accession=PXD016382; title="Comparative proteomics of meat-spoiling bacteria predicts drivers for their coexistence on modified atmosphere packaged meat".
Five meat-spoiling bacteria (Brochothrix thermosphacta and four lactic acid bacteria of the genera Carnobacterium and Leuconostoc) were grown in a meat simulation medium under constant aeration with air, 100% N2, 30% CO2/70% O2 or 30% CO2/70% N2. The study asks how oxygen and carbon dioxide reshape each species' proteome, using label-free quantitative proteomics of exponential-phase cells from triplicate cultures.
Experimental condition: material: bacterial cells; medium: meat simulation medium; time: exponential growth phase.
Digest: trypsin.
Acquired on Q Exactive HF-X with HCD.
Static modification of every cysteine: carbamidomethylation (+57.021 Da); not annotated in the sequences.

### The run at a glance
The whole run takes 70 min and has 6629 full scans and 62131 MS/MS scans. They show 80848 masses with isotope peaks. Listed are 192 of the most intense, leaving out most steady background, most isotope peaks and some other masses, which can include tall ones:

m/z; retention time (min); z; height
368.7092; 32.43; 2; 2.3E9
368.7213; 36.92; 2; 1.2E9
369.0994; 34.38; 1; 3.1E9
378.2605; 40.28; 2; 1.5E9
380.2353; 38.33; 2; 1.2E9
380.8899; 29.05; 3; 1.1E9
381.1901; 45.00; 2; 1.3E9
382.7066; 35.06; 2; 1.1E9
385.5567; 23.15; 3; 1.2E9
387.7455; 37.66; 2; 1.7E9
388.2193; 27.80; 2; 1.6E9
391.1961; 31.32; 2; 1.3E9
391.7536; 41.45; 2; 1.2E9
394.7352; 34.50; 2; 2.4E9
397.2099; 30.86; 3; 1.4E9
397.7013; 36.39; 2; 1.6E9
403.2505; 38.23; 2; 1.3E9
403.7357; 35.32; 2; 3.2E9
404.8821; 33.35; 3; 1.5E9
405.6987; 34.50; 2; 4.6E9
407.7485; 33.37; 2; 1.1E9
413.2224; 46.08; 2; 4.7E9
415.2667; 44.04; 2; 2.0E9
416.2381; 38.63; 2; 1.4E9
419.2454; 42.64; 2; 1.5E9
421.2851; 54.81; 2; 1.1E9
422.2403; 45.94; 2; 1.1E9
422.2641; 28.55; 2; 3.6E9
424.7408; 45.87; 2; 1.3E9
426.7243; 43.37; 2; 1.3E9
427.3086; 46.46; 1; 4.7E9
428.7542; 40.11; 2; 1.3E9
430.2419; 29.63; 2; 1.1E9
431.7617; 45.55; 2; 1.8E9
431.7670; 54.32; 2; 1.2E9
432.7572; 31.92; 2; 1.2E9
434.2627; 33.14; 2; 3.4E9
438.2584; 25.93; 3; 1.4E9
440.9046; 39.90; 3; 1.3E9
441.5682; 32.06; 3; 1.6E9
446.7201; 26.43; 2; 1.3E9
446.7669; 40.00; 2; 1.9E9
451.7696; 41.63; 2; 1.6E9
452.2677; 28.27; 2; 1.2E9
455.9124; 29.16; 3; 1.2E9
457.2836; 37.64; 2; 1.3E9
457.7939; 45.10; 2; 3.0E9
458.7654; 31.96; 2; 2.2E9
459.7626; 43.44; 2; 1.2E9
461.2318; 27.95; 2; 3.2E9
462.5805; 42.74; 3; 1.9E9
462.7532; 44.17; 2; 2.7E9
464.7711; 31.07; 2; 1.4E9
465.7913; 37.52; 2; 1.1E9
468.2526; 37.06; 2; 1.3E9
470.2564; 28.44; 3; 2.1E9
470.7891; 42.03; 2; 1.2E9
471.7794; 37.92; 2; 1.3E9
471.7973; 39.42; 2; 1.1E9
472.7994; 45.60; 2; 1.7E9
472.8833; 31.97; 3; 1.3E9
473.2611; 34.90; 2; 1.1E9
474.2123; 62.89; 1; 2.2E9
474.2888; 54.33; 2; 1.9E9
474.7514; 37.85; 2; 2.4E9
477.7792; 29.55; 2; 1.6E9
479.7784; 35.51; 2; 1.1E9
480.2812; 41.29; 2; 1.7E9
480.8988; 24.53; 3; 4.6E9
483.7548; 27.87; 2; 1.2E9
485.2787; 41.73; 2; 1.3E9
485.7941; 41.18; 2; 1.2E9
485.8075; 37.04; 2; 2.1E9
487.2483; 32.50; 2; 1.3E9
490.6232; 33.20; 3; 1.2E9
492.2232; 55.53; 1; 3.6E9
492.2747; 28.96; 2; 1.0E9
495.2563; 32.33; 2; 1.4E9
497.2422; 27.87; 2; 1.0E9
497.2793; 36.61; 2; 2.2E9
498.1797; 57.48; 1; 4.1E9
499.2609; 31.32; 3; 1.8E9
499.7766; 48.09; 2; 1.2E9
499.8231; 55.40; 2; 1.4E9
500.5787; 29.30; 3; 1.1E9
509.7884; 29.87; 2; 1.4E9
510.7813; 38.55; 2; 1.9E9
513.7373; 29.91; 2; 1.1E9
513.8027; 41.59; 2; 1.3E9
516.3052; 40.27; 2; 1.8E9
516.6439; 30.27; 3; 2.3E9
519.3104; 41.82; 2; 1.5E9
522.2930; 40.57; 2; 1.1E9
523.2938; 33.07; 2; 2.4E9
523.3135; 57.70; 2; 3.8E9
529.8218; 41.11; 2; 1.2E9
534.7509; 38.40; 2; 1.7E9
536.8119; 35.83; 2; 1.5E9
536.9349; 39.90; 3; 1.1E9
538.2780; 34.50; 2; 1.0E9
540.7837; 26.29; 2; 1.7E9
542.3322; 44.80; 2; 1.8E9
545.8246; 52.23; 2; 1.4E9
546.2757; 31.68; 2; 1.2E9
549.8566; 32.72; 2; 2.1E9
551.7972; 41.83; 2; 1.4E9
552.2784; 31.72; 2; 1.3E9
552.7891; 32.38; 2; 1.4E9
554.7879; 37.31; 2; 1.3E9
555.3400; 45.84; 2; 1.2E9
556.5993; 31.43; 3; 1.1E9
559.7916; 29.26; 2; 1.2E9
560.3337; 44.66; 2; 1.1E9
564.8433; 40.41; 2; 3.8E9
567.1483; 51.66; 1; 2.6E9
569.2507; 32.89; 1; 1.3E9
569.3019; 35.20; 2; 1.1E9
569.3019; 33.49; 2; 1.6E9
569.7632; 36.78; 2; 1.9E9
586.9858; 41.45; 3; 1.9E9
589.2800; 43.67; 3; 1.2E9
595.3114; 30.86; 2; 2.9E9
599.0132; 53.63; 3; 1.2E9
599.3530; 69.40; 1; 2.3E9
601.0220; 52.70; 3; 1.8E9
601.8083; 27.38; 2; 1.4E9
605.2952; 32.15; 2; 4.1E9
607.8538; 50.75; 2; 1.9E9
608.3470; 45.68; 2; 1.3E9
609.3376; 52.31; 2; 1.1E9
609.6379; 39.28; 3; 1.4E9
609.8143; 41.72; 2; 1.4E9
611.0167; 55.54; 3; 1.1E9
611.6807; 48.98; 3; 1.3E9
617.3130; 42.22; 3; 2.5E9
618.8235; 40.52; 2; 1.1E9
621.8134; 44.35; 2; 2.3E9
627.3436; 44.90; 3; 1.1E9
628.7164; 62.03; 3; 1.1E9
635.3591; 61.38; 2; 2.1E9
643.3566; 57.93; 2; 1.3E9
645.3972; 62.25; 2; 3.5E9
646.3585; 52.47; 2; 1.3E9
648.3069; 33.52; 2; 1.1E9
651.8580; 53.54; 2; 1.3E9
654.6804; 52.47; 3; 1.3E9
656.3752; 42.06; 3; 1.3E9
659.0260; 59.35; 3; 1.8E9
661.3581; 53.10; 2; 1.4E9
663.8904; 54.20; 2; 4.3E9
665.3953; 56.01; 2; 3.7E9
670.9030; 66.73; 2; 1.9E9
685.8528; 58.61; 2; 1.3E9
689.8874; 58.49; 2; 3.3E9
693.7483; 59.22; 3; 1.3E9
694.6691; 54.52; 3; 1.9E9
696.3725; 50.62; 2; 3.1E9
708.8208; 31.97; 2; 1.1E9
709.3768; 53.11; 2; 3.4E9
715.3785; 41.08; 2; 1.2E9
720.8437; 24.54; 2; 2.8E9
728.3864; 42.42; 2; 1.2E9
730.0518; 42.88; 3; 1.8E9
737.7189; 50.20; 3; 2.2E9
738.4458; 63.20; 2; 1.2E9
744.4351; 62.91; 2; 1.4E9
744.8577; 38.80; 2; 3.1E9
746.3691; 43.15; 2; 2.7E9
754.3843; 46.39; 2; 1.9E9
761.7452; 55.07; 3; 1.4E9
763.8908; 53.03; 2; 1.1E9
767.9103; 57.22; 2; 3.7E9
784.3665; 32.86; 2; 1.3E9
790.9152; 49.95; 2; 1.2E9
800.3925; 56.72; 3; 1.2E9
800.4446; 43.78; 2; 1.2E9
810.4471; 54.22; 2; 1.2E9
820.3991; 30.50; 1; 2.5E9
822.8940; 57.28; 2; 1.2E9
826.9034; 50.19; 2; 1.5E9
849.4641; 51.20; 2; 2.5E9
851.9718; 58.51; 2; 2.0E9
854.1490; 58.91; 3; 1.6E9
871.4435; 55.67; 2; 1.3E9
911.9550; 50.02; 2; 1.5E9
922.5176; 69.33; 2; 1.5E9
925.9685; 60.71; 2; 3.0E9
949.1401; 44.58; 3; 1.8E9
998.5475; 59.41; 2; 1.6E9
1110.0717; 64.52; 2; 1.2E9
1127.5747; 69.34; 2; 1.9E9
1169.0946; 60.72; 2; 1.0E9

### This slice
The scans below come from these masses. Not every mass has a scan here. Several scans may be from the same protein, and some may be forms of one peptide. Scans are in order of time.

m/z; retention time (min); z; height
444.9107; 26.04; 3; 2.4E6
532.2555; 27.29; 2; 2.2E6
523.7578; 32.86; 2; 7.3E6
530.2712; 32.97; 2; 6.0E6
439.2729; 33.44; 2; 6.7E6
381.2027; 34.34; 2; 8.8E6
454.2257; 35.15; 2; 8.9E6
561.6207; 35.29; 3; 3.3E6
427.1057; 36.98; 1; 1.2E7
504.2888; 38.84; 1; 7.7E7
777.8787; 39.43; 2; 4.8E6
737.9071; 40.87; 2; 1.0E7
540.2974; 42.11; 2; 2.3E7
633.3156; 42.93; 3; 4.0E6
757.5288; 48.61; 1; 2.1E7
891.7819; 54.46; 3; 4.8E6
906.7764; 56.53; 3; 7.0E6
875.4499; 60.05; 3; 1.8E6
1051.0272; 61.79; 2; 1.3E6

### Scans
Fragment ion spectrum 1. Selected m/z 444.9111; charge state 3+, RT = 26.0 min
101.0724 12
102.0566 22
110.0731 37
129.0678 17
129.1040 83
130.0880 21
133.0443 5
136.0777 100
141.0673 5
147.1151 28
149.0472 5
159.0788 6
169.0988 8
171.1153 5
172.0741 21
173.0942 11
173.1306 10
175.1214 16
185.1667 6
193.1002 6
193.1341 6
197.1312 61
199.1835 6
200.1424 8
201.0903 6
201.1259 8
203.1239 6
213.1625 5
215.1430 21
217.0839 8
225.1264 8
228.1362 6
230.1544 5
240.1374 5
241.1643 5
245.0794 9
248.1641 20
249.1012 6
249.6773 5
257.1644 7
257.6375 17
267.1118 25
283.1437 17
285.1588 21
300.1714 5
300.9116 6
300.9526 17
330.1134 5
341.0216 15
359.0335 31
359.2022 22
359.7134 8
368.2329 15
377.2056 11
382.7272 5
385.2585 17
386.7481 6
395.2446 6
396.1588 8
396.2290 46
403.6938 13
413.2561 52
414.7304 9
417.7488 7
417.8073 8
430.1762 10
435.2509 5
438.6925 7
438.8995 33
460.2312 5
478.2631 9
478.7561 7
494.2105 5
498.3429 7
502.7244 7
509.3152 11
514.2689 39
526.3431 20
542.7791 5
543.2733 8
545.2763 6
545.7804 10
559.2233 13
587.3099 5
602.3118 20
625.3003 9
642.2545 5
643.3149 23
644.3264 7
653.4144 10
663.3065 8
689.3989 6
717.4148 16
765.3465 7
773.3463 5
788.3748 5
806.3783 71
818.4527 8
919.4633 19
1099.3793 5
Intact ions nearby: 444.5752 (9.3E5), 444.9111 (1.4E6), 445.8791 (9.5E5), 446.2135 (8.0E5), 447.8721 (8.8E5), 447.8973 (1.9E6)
Peptide call: KGNIIYEHETK with an M+1 precursor, 99%
Source protein: Transglycosylase domain-containing protein (RAK27_06790, A0AAW9JXX1)
Matched peaks: 147.1151 -> y1; 248.1641 -> y2; 377.2056 -> y3; 514.2689 -> y4; 257.6375 -> y4(2+); 643.3149 -> y5; 806.3783 -> y6; 403.6938 -> y6(2+); 919.4633 -> y7; 460.2312 -> y7(2+); 602.3118 -> y10(2+); 300.1714 -> b3; 413.2561 -> b4; 526.3431 -> b5; 689.3989 -> b6; 818.4527 -> b7; 478.2631 -> b8(2+); 542.7791 -> b9(2+); 129.1040 -> y1-H2O; 130.0880 -> y1-NH3; 230.1544 -> y2-H2O; 359.2022 -> y3-H2O; 625.3003 -> y5-H2O; 788.3748 -> y6-H2O; 169.0988 -> b2-NH3; 283.1437 -> b3-NH3; 395.2446 -> b4-H2O; 396.2290 -> b4-NH3; 509.3152 -> b5-NH3; 385.2585 -> a4; 498.3429 -> a5; 438.8995 -> parent-NH3(3+); 172.0741 -> int(GN); 200.1424 -> int(NI-CO); 228.1362 -> int(NI); 249.1012 -> int(EH-H2O); 267.1118 -> int(EH); 285.1588 -> int(GNI); 396.1588 -> int(EHE); 430.1762 -> int(YEH); 559.2233 -> int(YEHE); 102.0566 -> immonium E; 110.0731 -> immonium H; 136.0777 -> immonium Y

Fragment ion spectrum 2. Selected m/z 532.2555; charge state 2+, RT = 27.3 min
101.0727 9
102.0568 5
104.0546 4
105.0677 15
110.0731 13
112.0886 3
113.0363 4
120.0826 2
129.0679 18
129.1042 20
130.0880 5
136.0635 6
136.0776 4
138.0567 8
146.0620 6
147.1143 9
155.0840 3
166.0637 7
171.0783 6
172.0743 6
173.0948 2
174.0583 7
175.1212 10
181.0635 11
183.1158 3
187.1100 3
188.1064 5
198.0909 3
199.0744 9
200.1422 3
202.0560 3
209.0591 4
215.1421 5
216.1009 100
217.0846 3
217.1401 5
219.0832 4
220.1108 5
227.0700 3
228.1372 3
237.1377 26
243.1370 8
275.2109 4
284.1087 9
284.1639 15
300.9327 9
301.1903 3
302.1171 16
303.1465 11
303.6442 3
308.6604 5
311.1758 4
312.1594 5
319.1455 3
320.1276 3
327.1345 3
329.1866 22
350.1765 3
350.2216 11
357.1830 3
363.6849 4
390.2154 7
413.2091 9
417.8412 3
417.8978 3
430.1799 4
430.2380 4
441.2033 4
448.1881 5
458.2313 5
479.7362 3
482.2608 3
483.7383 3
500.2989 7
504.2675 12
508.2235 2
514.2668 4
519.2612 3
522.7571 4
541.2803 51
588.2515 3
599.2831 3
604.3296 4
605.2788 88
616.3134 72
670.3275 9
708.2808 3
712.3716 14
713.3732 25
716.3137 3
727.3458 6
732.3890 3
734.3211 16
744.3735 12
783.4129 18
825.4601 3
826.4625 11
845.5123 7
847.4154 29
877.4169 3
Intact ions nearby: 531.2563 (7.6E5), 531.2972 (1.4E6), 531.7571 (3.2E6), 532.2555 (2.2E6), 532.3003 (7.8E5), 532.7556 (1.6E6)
Peptide call: TNLEPGM(+15.99)ER with an M+1 precursor, 98%
Source protein: Transglycosylase domain-containing protein (RAK27_06790, A0AAW9JXX1)
Matched peaks: 175.1212 -> y1; 508.2235 -> y4; 605.2788 -> y5; 303.1465 -> y5(2+); 734.3211 -> y6; 847.4154 -> y7; 216.1009 -> b2; 329.1866 -> b3; 458.2313 -> b4; 541.2803 -> y5-CH4SO; 588.2515 -> y5-NH3; 670.3275 -> y6-CH4SO; 716.3137 -> y6-H2O; 783.4129 -> y7-CH4SO; 198.0909 -> b2-H2O; 199.0744 -> b2-NH3; 311.1758 -> b3-H2O; 312.1594 -> b3-NH3; 441.2033 -> b4-NH3; 188.1064 -> a2; 301.1903 -> a3; 430.2380 -> a4; 357.1830 -> int(NLE); 102.0568 -> immonium E; 104.0546 -> immonium M; 112.0886 -> immonium R-NH3

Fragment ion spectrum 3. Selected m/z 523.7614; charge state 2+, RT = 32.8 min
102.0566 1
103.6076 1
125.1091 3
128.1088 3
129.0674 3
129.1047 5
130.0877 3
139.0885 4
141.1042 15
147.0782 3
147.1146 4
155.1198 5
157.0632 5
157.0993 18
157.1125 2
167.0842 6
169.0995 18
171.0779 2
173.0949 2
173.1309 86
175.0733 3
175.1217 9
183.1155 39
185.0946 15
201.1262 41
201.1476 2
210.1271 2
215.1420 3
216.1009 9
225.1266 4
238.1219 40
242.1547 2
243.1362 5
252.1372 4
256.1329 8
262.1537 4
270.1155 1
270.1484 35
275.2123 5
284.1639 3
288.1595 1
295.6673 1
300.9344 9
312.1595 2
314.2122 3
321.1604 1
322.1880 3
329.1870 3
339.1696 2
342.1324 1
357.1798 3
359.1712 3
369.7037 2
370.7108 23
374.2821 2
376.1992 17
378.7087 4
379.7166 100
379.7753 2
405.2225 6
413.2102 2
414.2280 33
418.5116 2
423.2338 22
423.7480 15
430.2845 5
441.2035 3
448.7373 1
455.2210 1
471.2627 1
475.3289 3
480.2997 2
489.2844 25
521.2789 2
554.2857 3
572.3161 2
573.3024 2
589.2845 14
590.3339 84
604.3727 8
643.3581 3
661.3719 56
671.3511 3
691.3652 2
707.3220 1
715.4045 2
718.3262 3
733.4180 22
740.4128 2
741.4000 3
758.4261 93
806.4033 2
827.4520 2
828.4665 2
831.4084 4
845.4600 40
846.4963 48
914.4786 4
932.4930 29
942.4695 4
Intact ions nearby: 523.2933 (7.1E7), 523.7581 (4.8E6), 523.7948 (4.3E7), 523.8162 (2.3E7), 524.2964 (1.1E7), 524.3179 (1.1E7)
Peptide call: unknown

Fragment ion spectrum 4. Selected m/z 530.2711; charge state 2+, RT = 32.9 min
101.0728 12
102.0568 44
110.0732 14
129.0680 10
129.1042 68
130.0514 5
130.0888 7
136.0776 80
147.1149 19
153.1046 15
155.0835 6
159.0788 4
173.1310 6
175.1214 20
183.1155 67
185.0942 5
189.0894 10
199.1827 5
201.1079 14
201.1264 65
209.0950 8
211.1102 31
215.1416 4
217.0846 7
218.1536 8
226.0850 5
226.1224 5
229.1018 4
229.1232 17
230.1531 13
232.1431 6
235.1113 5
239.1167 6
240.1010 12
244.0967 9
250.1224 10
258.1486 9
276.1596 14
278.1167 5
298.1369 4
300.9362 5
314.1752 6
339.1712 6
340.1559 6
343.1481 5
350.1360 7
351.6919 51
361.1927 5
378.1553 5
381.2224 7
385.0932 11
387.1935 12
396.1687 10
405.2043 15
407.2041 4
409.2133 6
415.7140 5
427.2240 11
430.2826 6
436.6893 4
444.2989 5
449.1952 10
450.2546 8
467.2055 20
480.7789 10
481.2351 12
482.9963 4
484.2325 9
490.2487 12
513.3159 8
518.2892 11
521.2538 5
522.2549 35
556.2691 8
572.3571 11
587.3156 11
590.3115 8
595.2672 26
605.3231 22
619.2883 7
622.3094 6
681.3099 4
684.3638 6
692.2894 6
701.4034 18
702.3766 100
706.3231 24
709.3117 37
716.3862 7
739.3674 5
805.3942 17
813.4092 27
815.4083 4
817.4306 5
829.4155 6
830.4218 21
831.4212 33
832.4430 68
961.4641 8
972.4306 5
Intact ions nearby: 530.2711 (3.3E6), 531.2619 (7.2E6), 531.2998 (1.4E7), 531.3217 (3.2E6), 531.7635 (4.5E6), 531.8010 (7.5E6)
Peptide call: EVEPSLEEK, 99%
Source protein: Transglycosylase domain-containing protein (RAK27_06790, A0AAW9JXX1)
Matched peaks: 147.1149 -> y1; 276.1596 -> y2; 405.2043 -> y3; 518.2892 -> y4; 605.3231 -> y5; 702.3766 -> y6; 351.6919 -> y6(2+); 831.4212 -> y7; 229.1232 -> b2; 129.1042 -> y1-H2O; 130.0888 -> y1-NH3; 258.1486 -> y2-H2O; 387.1935 -> y3-H2O; 587.3156 -> y5-H2O; 684.3638 -> y6-H2O; 813.4092 -> y7-H2O; 211.1102 -> b2-H2O; 340.1559 -> b3-H2O; 102.0568 -> a1; 201.1264 -> a2; 427.2240 -> int(EPSL); 556.2691 -> int(PSLEE)
Further peaks fit a co-eluting peptide: QQVSEWER [z=2] - 175.1214 -> y1; 490.2487 -> y3; 619.2883 -> y4; 706.3231 -> y5; 805.3942 -> y6

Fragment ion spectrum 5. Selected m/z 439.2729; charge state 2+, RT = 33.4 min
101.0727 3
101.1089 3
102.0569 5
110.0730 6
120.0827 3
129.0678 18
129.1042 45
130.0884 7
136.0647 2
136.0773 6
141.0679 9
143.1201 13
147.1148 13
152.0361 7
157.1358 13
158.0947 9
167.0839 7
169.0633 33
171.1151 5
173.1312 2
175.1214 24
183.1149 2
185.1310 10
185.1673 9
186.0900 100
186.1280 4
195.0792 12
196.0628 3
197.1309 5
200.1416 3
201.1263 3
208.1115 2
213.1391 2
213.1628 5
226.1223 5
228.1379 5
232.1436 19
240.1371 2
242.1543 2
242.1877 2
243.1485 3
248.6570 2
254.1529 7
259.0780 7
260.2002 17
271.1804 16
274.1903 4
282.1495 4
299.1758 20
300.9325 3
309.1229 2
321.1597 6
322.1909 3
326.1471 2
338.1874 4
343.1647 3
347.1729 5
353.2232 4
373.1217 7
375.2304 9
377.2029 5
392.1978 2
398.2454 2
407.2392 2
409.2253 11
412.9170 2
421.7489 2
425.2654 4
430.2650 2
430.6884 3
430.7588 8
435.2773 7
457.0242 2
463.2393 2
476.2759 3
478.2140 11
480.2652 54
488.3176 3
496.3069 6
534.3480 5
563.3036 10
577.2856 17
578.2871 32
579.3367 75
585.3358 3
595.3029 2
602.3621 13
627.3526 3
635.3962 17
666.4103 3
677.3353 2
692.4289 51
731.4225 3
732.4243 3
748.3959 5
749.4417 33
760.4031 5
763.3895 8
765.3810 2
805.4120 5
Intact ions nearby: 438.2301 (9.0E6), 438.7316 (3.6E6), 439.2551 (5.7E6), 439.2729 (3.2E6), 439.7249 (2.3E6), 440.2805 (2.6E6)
Peptide call: KNTVLFR, 90%
Source protein: Transglycosylase domain-containing protein (RAK27_06790, A0AAW9JXX1)
Matched peaks: 175.1214 -> y1; 322.1909 -> y2; 435.2773 -> y3; 534.3480 -> y4; 635.3962 -> y5; 749.4417 -> y6; 243.1485 -> b2; 158.0947 -> y1-NH3; 226.1223 -> b2-NH3; 101.1089 -> a1; 430.2650 -> parent-H2O(2+); 430.7588 -> parent-NH3(2+); 120.0827 -> immonium F

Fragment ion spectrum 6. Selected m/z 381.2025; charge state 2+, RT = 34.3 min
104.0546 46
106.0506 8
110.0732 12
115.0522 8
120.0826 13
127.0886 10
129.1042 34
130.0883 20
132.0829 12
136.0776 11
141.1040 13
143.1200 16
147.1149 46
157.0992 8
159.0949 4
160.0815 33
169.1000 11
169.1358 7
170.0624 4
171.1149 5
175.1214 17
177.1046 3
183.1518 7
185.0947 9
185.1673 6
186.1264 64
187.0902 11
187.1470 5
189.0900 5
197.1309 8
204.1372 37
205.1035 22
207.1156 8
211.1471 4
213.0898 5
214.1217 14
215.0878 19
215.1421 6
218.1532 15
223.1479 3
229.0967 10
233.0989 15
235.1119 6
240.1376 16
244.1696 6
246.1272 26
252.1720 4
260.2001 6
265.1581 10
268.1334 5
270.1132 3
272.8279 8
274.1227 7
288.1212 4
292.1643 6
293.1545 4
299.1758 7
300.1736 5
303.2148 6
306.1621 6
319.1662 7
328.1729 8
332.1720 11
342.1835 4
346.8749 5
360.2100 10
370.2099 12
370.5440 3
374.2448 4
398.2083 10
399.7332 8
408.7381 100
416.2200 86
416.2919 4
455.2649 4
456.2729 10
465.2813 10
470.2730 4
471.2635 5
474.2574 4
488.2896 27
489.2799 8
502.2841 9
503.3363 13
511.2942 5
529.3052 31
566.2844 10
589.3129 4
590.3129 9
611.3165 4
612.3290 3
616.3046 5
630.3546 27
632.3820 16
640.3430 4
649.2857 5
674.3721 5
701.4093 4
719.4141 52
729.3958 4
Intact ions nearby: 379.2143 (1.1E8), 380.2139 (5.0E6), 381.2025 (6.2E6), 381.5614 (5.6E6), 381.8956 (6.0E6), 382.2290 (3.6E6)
Peptide call: MTLPDGK, 99%
Source protein: Transglycosylase domain-containing protein (RAK27_06790, A0AAW9JXX1)
Matched peaks: 147.1149 -> y1; 204.1372 -> y2; 319.1662 -> y3; 416.2200 -> y4; 529.3052 -> y5; 265.1581 -> y5(2+); 630.3546 -> y6; 233.0989 -> b2; 129.1042 -> y1-H2O; 130.0883 -> y1-NH3; 186.1264 -> y2-H2O; 398.2083 -> y4-H2O; 511.2942 -> y5-H2O; 215.0878 -> b2-H2O; 328.1729 -> b3-H2O; 205.1035 -> a2; 270.1132 -> int(PDG); 104.0546 -> immonium M
Further peaks fit a co-eluting peptide: NVLPSESLKR [z=3] - 175.1214 -> y1; 214.1217 -> b2; 503.3363 -> y4; 632.3820 -> y5; 640.3430 -> b6; 719.4141 -> y6

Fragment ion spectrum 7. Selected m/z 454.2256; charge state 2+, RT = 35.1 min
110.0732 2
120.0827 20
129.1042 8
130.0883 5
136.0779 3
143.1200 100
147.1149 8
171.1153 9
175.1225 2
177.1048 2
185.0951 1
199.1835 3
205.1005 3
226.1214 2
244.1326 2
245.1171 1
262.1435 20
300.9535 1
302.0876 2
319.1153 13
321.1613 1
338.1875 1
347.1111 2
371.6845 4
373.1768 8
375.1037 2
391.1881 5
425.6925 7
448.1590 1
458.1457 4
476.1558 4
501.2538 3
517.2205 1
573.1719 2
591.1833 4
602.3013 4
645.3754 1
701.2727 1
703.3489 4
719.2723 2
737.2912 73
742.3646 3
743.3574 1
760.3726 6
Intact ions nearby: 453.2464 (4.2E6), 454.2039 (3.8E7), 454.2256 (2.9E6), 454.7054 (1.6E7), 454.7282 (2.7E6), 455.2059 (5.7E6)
Peptide call: FGTTYYR, 99%
Source protein: Transglycosylase domain-containing protein (RAK27_06790, A0AAW9JXX1)
Matched peaks: 175.1225 -> y1; 338.1875 -> y2; 501.2538 -> y3; 602.3013 -> y4; 703.3489 -> y5; 760.3726 -> y6; 205.1005 -> b2; 321.1613 -> y2-NH3; 742.3646 -> y6-H2O; 371.6845 -> y6-H2O(2+); 177.1048 -> a2; 120.0827 -> immonium F; 136.0779 -> immonium Y

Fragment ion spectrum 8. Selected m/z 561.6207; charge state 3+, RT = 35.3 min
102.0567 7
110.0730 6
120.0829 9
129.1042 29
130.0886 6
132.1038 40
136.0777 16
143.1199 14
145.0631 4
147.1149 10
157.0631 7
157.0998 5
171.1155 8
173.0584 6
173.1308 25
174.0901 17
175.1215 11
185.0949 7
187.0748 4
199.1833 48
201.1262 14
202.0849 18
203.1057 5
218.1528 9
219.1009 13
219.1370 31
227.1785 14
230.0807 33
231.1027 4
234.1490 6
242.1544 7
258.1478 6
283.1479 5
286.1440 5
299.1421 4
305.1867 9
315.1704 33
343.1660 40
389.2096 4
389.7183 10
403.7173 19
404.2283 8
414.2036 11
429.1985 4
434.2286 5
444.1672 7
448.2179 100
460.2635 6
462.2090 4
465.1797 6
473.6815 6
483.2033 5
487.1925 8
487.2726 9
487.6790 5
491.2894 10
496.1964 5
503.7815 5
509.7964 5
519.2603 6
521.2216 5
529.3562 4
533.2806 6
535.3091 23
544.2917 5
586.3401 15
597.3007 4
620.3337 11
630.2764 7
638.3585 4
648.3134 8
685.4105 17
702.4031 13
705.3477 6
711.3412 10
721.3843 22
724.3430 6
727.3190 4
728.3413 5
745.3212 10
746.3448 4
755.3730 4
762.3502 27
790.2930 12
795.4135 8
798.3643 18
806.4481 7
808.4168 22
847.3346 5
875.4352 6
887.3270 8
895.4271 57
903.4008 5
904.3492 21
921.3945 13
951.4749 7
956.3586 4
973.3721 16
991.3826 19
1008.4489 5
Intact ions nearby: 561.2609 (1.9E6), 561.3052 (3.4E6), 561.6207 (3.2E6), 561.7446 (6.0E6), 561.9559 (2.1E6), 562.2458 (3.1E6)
Peptide call: KQFDENLSTESVASK, 90%
Source protein: Transglycosylase domain-containing protein (RAK27_06790, A0AAW9JXX1)
Matched peaks: 147.1149 -> y1; 234.1490 -> y2; 305.1867 -> y3; 491.2894 -> y5; 620.3337 -> y6; 721.3843 -> y7; 808.4168 -> y8; 519.2603 -> b4; 648.3134 -> b5; 762.3502 -> b6; 875.4352 -> b7; 129.1042 -> y1-H2O; 130.0886 -> y1-NH3; 745.3212 -> b6-NH3; 102.0567 -> immonium E; 120.0829 -> immonium F

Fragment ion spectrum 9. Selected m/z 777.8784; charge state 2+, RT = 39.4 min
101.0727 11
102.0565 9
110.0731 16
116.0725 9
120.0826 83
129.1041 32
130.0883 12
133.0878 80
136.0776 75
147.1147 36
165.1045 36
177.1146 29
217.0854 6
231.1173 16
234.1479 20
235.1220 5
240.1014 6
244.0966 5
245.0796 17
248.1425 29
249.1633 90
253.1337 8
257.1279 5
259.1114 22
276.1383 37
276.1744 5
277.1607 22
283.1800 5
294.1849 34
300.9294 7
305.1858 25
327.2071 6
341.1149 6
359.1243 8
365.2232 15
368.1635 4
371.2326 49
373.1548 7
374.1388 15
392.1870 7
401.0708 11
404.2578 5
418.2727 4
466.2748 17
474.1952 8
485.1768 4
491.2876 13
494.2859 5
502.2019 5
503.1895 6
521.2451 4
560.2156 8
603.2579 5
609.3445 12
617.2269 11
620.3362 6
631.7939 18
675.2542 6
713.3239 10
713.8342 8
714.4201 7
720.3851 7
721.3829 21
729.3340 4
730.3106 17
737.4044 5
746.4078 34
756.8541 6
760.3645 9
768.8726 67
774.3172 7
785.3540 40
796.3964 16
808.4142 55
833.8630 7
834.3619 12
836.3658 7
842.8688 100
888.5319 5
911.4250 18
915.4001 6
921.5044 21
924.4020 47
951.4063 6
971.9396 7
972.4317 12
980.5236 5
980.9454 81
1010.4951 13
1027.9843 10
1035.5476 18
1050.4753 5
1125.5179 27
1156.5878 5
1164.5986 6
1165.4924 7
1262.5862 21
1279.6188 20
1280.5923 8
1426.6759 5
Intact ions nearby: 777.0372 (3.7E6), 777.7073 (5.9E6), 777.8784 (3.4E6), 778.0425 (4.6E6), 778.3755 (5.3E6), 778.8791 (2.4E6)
Relative to scan 8, the neutral mass is about 128.10 Da lighter. The peaks in common include that scan's y1, y2, y3, y5, y6, y7 and y8.
Peptide call: QFDENLSTESVASK, 99%
Source protein: Transglycosylase domain-containing protein (RAK27_06790, A0AAW9JXX1)
Matched peaks: 147.1147 -> y1; 234.1479 -> y2; 305.1858 -> y3; 404.2578 -> y4; 491.2876 -> y5; 620.3362 -> y6; 721.3829 -> y7; 808.4142 -> y8; 921.5044 -> y9; 1035.5476 -> y10; 1164.5986 -> y11; 1279.6188 -> y12; 1426.6759 -> y13; 276.1383 -> b2; 834.3619 -> b7; 129.1041 -> y1-H2O; 130.0883 -> y1-NH3; 1262.5862 -> y12-NH3; 631.7939 -> y12-NH3(2+); 259.1114 -> b2-NH3; 373.1548 -> b3-H2O; 374.1388 -> b3-NH3; 502.2019 -> b4-H2O; 503.1895 -> b4-NH3; 617.2269 -> b5-NH3; 729.3340 -> b6-H2O; 730.3106 -> b6-NH3; 101.0727 -> a1; 248.1425 -> a2; 768.8726 -> parent-H2O(2+); 341.1149 -> int(DEN-H2O); 359.1243 -> int(DEN); 102.0565 -> immonium E; 120.0826 -> immonium F

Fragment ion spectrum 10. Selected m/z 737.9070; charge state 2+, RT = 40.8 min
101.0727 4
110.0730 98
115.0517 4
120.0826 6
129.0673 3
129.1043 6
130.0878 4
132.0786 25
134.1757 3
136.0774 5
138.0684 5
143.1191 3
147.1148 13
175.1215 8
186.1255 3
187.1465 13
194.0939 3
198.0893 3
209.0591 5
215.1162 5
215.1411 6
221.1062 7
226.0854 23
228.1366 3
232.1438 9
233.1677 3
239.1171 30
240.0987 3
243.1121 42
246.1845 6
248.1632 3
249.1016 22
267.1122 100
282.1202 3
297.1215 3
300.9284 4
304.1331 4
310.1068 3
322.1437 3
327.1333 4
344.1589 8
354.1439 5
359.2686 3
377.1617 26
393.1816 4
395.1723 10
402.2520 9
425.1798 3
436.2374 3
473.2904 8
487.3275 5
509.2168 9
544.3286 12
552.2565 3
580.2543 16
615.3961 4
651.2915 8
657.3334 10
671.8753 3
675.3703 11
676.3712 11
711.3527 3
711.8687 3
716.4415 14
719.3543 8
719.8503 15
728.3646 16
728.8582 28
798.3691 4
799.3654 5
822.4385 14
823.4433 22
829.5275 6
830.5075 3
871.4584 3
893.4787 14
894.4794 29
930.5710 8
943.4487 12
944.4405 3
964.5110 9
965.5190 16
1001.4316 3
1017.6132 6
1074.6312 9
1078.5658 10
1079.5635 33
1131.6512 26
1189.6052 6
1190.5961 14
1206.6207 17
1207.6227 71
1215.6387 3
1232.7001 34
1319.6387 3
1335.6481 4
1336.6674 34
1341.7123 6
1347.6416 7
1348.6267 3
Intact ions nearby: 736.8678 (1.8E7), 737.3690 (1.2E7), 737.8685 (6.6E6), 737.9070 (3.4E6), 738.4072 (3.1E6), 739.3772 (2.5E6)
Peptide call: NQTGGSTLTQQLVK, 99%
Source protein: Transglycosylase domain-containing protein (RAK27_06790, A0AAW9JXX1)
Matched peaks: 147.1148 -> y1; 246.1845 -> y2; 359.2686 -> y3; 487.3275 -> y4; 615.3961 -> y5; 716.4415 -> y6; 829.5275 -> y7; 930.5710 -> y8; 1017.6132 -> y9; 1074.6312 -> y10; 1131.6512 -> y11; 1232.7001 -> y12; 243.1121 -> b2; 344.1589 -> b3; 129.1043 -> y1-H2O; 130.0878 -> y1-NH3; 671.8753 -> y13-H2O(2+); 226.0854 -> b2-NH3; 327.1333 -> b3-NH3; 215.1162 -> a2; 101.0727 -> immonium Q

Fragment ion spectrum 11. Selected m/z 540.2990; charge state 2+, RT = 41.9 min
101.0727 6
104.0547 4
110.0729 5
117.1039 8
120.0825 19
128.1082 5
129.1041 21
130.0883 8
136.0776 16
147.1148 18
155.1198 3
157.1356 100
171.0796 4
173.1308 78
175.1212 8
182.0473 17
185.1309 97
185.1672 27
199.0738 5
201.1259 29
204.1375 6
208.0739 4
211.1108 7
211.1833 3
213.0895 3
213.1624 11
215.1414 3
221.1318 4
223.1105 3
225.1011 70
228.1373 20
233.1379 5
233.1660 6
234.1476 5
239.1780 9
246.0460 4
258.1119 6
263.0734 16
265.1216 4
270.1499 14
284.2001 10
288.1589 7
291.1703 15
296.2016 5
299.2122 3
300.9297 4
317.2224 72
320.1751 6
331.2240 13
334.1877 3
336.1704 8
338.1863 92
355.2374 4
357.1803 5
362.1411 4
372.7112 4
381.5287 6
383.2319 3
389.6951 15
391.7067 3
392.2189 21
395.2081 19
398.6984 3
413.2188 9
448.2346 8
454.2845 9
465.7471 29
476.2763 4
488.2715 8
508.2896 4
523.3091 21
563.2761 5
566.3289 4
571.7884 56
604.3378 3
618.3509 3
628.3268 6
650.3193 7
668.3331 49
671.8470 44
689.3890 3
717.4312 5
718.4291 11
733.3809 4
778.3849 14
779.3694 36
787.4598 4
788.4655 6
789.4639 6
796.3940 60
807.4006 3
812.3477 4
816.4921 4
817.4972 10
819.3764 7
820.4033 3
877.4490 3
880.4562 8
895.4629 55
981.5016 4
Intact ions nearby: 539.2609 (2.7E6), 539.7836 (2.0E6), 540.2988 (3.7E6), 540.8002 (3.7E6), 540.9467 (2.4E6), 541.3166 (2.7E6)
Peptide call: ALVQEFTGSK, 99%
Source protein: Transglycosylase domain-containing protein (RAK27_06790, A0AAW9JXX1)
Matched peaks: 147.1148 -> y1; 234.1476 -> y2; 291.1703 -> y3; 392.2189 -> y4; 270.1499 -> y5(2+); 668.3331 -> y6; 796.3940 -> y7; 398.6984 -> y7(2+); 895.4629 -> y8; 448.2346 -> y8(2+); 185.1309 -> b2; 284.2001 -> b3; 129.1041 -> y1-H2O; 130.0883 -> y1-NH3; 650.3193 -> y6-H2O; 778.3849 -> y7-H2O; 779.3694 -> y7-NH3; 389.6951 -> y7-H2O(2+); 877.4490 -> y8-H2O; 157.1356 -> a2; 357.1803 -> int(VQE); 101.0727 -> immonium Q; 120.0825 -> immonium F
Further peaks fit a co-eluting peptide: DM(+15.99)VLQSLEK [z=2] - 263.0734 -> b2; 362.1411 -> b3; 476.2763 -> y4; 604.3378 -> y5; 816.4921 -> y7

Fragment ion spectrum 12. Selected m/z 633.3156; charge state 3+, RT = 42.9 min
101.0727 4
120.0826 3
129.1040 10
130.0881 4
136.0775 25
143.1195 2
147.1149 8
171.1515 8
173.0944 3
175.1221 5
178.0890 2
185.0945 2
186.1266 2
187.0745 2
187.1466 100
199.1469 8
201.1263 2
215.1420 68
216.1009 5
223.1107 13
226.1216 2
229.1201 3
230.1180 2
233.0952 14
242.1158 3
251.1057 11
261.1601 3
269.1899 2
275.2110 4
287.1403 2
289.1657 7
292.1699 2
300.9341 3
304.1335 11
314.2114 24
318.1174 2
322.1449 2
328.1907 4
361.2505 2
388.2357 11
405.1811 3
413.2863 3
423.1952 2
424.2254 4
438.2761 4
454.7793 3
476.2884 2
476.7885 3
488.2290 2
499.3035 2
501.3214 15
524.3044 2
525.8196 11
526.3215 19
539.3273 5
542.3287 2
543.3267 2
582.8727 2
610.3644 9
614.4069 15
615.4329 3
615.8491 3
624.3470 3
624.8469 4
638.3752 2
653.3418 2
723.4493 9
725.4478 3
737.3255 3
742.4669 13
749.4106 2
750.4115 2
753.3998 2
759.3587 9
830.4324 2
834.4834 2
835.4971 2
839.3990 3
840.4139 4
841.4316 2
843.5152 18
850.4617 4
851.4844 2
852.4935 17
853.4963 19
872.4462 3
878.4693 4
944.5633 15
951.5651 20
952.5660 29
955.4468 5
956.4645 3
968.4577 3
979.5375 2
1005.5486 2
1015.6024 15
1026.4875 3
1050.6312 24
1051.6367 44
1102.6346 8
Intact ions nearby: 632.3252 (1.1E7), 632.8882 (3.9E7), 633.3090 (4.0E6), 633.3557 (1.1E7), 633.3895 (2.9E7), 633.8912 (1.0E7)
Peptide call: DKLTDADIADSDTLYNK, 90%
Source protein: Transglycosylase domain-containing protein (RAK27_06790, A0AAW9JXX1)
Matched peaks: 147.1149 -> y1; 261.1601 -> y2; 424.2254 -> y3; 840.4139 -> y7; 955.4468 -> y8; 1026.4875 -> y9; 759.3587 -> b7; 872.4462 -> b8; 129.1040 -> y1-H2O; 130.0881 -> y1-NH3; 226.1216 -> b2-H2O; 136.0775 -> immonium Y
Further peaks fit a co-eluting peptide: TIVVEIATYKK [z=2] - 215.1420 -> b2; 275.2110 -> y2; 314.2114 -> b3; 438.2761 -> y3; 539.3273 -> y4; 542.3287 -> b5; 610.3644 -> y5; 723.4493 -> y6; 852.4935 -> y7; 951.5651 -> y8; 1050.6312 -> y9

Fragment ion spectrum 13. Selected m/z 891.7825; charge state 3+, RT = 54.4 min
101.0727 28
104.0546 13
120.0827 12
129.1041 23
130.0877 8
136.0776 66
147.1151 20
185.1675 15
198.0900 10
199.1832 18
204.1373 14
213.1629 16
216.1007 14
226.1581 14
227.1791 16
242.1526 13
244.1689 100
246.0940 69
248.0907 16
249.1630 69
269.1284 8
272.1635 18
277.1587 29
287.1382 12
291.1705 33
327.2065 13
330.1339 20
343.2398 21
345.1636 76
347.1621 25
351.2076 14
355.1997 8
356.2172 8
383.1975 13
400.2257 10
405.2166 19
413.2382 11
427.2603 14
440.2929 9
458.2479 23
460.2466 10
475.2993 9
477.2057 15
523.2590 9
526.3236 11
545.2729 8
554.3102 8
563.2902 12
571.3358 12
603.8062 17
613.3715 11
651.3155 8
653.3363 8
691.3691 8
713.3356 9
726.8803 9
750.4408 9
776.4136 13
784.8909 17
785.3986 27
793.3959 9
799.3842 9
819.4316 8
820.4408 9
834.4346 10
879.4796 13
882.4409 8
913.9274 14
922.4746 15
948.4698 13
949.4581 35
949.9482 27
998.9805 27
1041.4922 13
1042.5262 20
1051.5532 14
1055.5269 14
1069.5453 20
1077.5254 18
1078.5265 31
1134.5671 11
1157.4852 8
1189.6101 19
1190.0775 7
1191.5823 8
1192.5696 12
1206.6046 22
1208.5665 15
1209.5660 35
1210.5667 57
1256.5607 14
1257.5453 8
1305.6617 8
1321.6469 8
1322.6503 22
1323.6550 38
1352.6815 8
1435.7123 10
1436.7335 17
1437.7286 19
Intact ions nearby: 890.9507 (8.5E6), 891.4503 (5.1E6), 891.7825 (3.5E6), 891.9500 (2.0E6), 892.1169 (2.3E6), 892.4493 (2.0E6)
Peptide call: YLQSAIVATEDEYFYEHNGVVPK with an M+1 precursor, 99%
Source protein: Transglycosylase domain-containing protein (RAK27_06790, A0AAW9JXX1)
Matched peaks: 147.1151 -> y1; 244.1689 -> y2; 343.2398 -> y3; 613.3715 -> y6; 750.4408 -> y7; 879.4796 -> y8; 1189.6101 -> y10; 1352.6815 -> y11; 913.9274 -> y15(2+); 949.4581 -> y16(2+); 998.9805 -> y17(2+); 1055.5269 -> y18(2+); 1134.5671 -> y20(2+); 277.1587 -> b2; 405.2166 -> b3; 563.2902 -> b5; 129.1041 -> y1-H2O; 130.0877 -> y1-NH3; 226.1581 -> y2-H2O; 1190.0775 -> y21-NH3(2+); 545.2729 -> b5-H2O; 249.1630 -> a2; 269.1284 -> int(QSA-H2O); 272.1635 -> int(SAI); 287.1382 -> int(QSA); 400.2257 -> int(LQSA); 101.0727 -> immonium Q; 120.0827 -> immonium F; 136.0776 -> immonium Y

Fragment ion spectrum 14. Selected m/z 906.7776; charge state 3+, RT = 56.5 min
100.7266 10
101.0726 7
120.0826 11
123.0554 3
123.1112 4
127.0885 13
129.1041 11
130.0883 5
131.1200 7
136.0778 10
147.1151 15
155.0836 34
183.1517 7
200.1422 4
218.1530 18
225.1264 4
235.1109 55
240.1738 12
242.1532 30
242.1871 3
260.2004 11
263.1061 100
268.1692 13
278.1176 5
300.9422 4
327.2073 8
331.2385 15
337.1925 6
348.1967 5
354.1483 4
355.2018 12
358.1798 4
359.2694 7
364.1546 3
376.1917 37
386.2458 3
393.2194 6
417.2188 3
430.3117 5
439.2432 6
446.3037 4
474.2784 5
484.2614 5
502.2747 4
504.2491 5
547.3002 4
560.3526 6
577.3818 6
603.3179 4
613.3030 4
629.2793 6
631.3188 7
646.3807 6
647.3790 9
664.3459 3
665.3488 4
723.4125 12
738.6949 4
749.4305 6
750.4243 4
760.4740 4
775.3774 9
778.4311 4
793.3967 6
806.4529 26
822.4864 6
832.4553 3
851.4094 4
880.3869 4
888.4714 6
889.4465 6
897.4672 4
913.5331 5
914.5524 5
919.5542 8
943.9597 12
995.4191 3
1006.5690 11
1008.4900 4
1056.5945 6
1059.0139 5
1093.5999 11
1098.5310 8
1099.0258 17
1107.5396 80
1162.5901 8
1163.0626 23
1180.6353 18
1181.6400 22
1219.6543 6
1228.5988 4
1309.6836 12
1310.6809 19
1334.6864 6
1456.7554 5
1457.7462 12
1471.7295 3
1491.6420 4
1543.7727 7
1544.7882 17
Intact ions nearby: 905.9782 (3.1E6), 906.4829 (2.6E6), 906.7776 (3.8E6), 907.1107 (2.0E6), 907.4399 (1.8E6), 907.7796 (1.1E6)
Peptide call: DFIQPTESVDNHDYSFVYNSVLK with an M+1 precursor, 99%
Source protein: Transglycosylase domain-containing protein (RAK27_06790, A0AAW9JXX1)
Matched peaks: 147.1151 -> y1; 260.2004 -> y2; 359.2694 -> y3; 446.3037 -> y4; 560.3526 -> y5; 723.4125 -> y6; 822.4864 -> y7; 1056.5945 -> y9; 1219.6543 -> y10; 1334.6864 -> y11; 1471.7295 -> y12; 793.3967 -> y13(2+); 943.9597 -> y16(2+); 1008.4900 -> y17(2+); 1059.0139 -> y18(2+); 1107.5396 -> y19(2+); 263.1061 -> b2; 376.1917 -> b3; 504.2491 -> b4; 129.1041 -> y1-H2O; 130.0883 -> y1-NH3; 1098.5310 -> y19-H2O(2+); 1099.0258 -> y19-NH3(2+); 1163.0626 -> y20-NH3(2+); 358.1798 -> b3-H2O; 235.1109 -> a2; 348.1967 -> a3; 242.1532 -> int(IQ); 278.1176 -> int(YN); 101.0726 -> immonium Q; 120.0826 -> immonium F; 136.0778 -> immonium Y

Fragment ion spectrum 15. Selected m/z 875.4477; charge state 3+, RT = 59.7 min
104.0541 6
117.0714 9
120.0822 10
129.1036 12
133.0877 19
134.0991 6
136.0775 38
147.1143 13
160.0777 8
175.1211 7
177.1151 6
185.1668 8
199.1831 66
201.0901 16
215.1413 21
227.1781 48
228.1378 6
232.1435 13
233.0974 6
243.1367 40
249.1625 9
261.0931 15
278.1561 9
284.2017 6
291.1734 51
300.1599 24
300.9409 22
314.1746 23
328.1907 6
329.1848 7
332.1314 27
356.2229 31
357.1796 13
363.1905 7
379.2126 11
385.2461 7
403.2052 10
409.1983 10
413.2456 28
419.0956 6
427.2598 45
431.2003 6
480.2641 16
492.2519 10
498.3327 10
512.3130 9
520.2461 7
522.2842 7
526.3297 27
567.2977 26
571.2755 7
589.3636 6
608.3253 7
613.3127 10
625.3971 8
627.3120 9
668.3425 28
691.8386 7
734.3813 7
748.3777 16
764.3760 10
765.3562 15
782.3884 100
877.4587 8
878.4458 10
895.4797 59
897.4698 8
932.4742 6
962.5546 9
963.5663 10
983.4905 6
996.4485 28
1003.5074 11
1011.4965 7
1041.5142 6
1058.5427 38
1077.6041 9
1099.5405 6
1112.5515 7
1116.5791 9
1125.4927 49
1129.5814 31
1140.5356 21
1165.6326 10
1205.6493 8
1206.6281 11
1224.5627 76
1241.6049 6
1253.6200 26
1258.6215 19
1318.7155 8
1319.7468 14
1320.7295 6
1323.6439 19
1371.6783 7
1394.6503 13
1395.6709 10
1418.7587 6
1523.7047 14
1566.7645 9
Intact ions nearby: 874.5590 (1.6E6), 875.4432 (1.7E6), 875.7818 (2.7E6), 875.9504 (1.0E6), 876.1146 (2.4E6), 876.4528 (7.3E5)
Peptide call: LENYFTKDEILEAYLNTSTFGR, 99%
Source protein: Transglycosylase domain-containing protein (RAK27_06790, A0AAW9JXX1)
Matched peaks: 175.1211 -> y1; 232.1435 -> y2; 379.2126 -> y3; 480.2641 -> y4; 567.2977 -> y5; 668.3425 -> y6; 782.3884 -> y7; 895.4797 -> y8; 1058.5427 -> y9; 1129.5814 -> y10; 1258.6215 -> y11; 243.1367 -> b2; 357.1796 -> b3; 520.2461 -> b4; 1011.4965 -> b8; 1140.5356 -> b9; 1253.6200 -> b10; 627.3120 -> b10(2+); 748.3777 -> b12(2+); 1566.7645 -> b13; 764.3760 -> y7-H2O; 765.3562 -> y7-NH3; 877.4587 -> y8-H2O; 1041.5142 -> y9-NH3; 1112.5515 -> y10-NH3; 1241.6049 -> y11-NH3; 734.3813 -> y13-NH3(2+); 878.4458 -> b7-H2O; 215.1413 -> a2; 329.1848 -> a3; 492.2519 -> a4; 983.4905 -> a8; 314.1746 -> int(LEA); 356.2229 -> int(EIL); 427.2598 -> int(ILEA); 120.0822 -> immonium F; 136.0775 -> immonium Y
Further peaks fit a co-eluting peptide: MEAVLENPYILITDK [z=2] - 147.1143 -> y1; 261.0931 -> b2; 332.1314 -> b3; 363.1905 -> y3; 431.2003 -> b4; 589.3636 -> y5; 1205.6493 -> y10

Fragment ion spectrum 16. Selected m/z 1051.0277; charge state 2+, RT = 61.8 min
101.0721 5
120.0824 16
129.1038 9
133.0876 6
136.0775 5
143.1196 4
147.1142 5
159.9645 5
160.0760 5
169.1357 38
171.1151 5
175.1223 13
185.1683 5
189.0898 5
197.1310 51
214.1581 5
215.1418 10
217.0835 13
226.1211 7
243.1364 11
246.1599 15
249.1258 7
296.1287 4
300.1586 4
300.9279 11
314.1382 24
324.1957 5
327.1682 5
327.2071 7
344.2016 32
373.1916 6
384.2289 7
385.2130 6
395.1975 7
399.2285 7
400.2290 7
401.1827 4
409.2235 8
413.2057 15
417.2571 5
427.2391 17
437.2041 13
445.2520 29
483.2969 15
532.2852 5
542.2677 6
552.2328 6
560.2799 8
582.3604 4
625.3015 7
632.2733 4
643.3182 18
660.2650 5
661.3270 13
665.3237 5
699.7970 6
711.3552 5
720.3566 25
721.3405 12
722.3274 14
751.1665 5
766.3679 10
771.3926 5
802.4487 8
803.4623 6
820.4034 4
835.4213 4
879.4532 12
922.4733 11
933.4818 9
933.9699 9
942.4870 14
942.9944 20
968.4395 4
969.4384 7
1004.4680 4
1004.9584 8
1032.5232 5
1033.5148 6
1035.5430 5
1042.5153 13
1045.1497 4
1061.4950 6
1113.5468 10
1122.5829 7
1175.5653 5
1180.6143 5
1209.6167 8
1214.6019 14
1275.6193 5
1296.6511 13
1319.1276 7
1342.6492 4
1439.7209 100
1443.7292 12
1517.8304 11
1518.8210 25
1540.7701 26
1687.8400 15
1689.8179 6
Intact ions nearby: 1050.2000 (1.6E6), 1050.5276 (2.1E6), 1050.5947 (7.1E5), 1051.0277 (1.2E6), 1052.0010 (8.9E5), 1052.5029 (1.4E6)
Peptide call: SEPVFTPQTAYLTIDMMR with an M+1 precursor, 99%
Source protein: Transglycosylase domain-containing protein (RAK27_06790, A0AAW9JXX1)
Matched peaks: 175.1223 -> y1; 437.2041 -> y3; 552.2328 -> y4; 665.3237 -> y5; 766.3679 -> y6; 879.4532 -> y7; 1042.5153 -> y8; 1113.5468 -> y9; 1214.6019 -> y10; 1342.6492 -> y11; 1439.7209 -> y12; 720.3566 -> y12(2+); 1540.7701 -> y13; 1687.8400 -> y14; 942.4870 -> y16(2+); 217.0835 -> b2; 314.1382 -> b3; 413.2057 -> b4; 560.2799 -> b5; 661.3270 -> b6; 711.3552 -> y12-H2O(2+); 835.4213 -> y14-H2O(2+); 933.4818 -> y16-H2O(2+); 933.9699 -> y16-NH3(2+); 296.1287 -> b3-H2O; 395.1975 -> b4-H2O; 542.2677 -> b5-H2O; 643.3182 -> b6-H2O; 189.0898 -> a2; 385.2130 -> a4; 532.2852 -> a5; 169.1357 -> int(PV-CO); 197.1310 -> int(PV); 215.1418 -> int(LT); 226.1211 -> int(PQ); 249.1258 -> int(FT); 327.1682 -> int(TPQ); 344.2016 -> int(PVF); 445.2520 -> int(PVFT); 101.0721 -> immonium Q; 120.0824 -> immonium F; 136.0775 -> immonium Y; 942.9944 -> y16(2+)+i

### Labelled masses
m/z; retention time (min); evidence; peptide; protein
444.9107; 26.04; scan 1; KGNIIYEHETK with an M+1 precursor; Transglycosylase domain-containing protein (A0AAW9JXX1)
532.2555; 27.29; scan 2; TNLEPGM(+15.99)ER with an M+1 precursor; Transglycosylase domain-containing protein (A0AAW9JXX1)
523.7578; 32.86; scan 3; unassigned; -
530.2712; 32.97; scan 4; EVEPSLEEK; Transglycosylase domain-containing protein (A0AAW9JXX1)
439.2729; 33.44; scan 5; KNTVLFR; Transglycosylase domain-containing protein (A0AAW9JXX1)
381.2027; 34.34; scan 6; MTLPDGK; Transglycosylase domain-containing protein (A0AAW9JXX1)
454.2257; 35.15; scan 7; FGTTYYR; Transglycosylase domain-containing protein (A0AAW9JXX1)
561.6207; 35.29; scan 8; KQFDENLSTESVASK; Transglycosylase domain-containing protein (A0AAW9JXX1)
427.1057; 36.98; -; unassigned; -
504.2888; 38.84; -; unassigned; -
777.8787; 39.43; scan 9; QFDENLSTESVASK; Transglycosylase domain-containing protein (A0AAW9JXX1)
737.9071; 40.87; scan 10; NQTGGSTLTQQLVK; Transglycosylase domain-containing protein (A0AAW9JXX1)
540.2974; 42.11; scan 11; ALVQEFTGSK; Transglycosylase domain-containing protein (A0AAW9JXX1)
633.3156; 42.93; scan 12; DKLTDADIADSDTLYNK; Transglycosylase domain-containing protein (A0AAW9JXX1)
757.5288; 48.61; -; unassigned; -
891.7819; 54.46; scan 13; YLQSAIVATEDEYFYEHNGVVPK with an M+1 precursor; Transglycosylase domain-containing protein (A0AAW9JXX1)
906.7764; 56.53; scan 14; DFIQPTESVDNHDYSFVYNSVLK with an M+1 precursor; Transglycosylase domain-containing protein (A0AAW9JXX1)
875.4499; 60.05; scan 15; LENYFTKDEILEAYLNTSTFGR; Transglycosylase domain-containing protein (A0AAW9JXX1)
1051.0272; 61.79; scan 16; SEPVFTPQTAYLTIDMMR with an M+1 precursor; Transglycosylase domain-containing protein (A0AAW9JXX1)

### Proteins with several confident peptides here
- Scans 1, 2, 4, 5, 6, 7, 8, 9, 10, 11, 12, 13, 14, 15 and 16: 15 peptides of Transglycosylase domain-containing protein (RAK27_06790, A0AAW9JXX1). These scans cover residues 96-119, 321-343, 348-371, 394-415, 469-484, 507-529, 543-559, 598-604, 815-843 and 966-972 of its 1100 residues.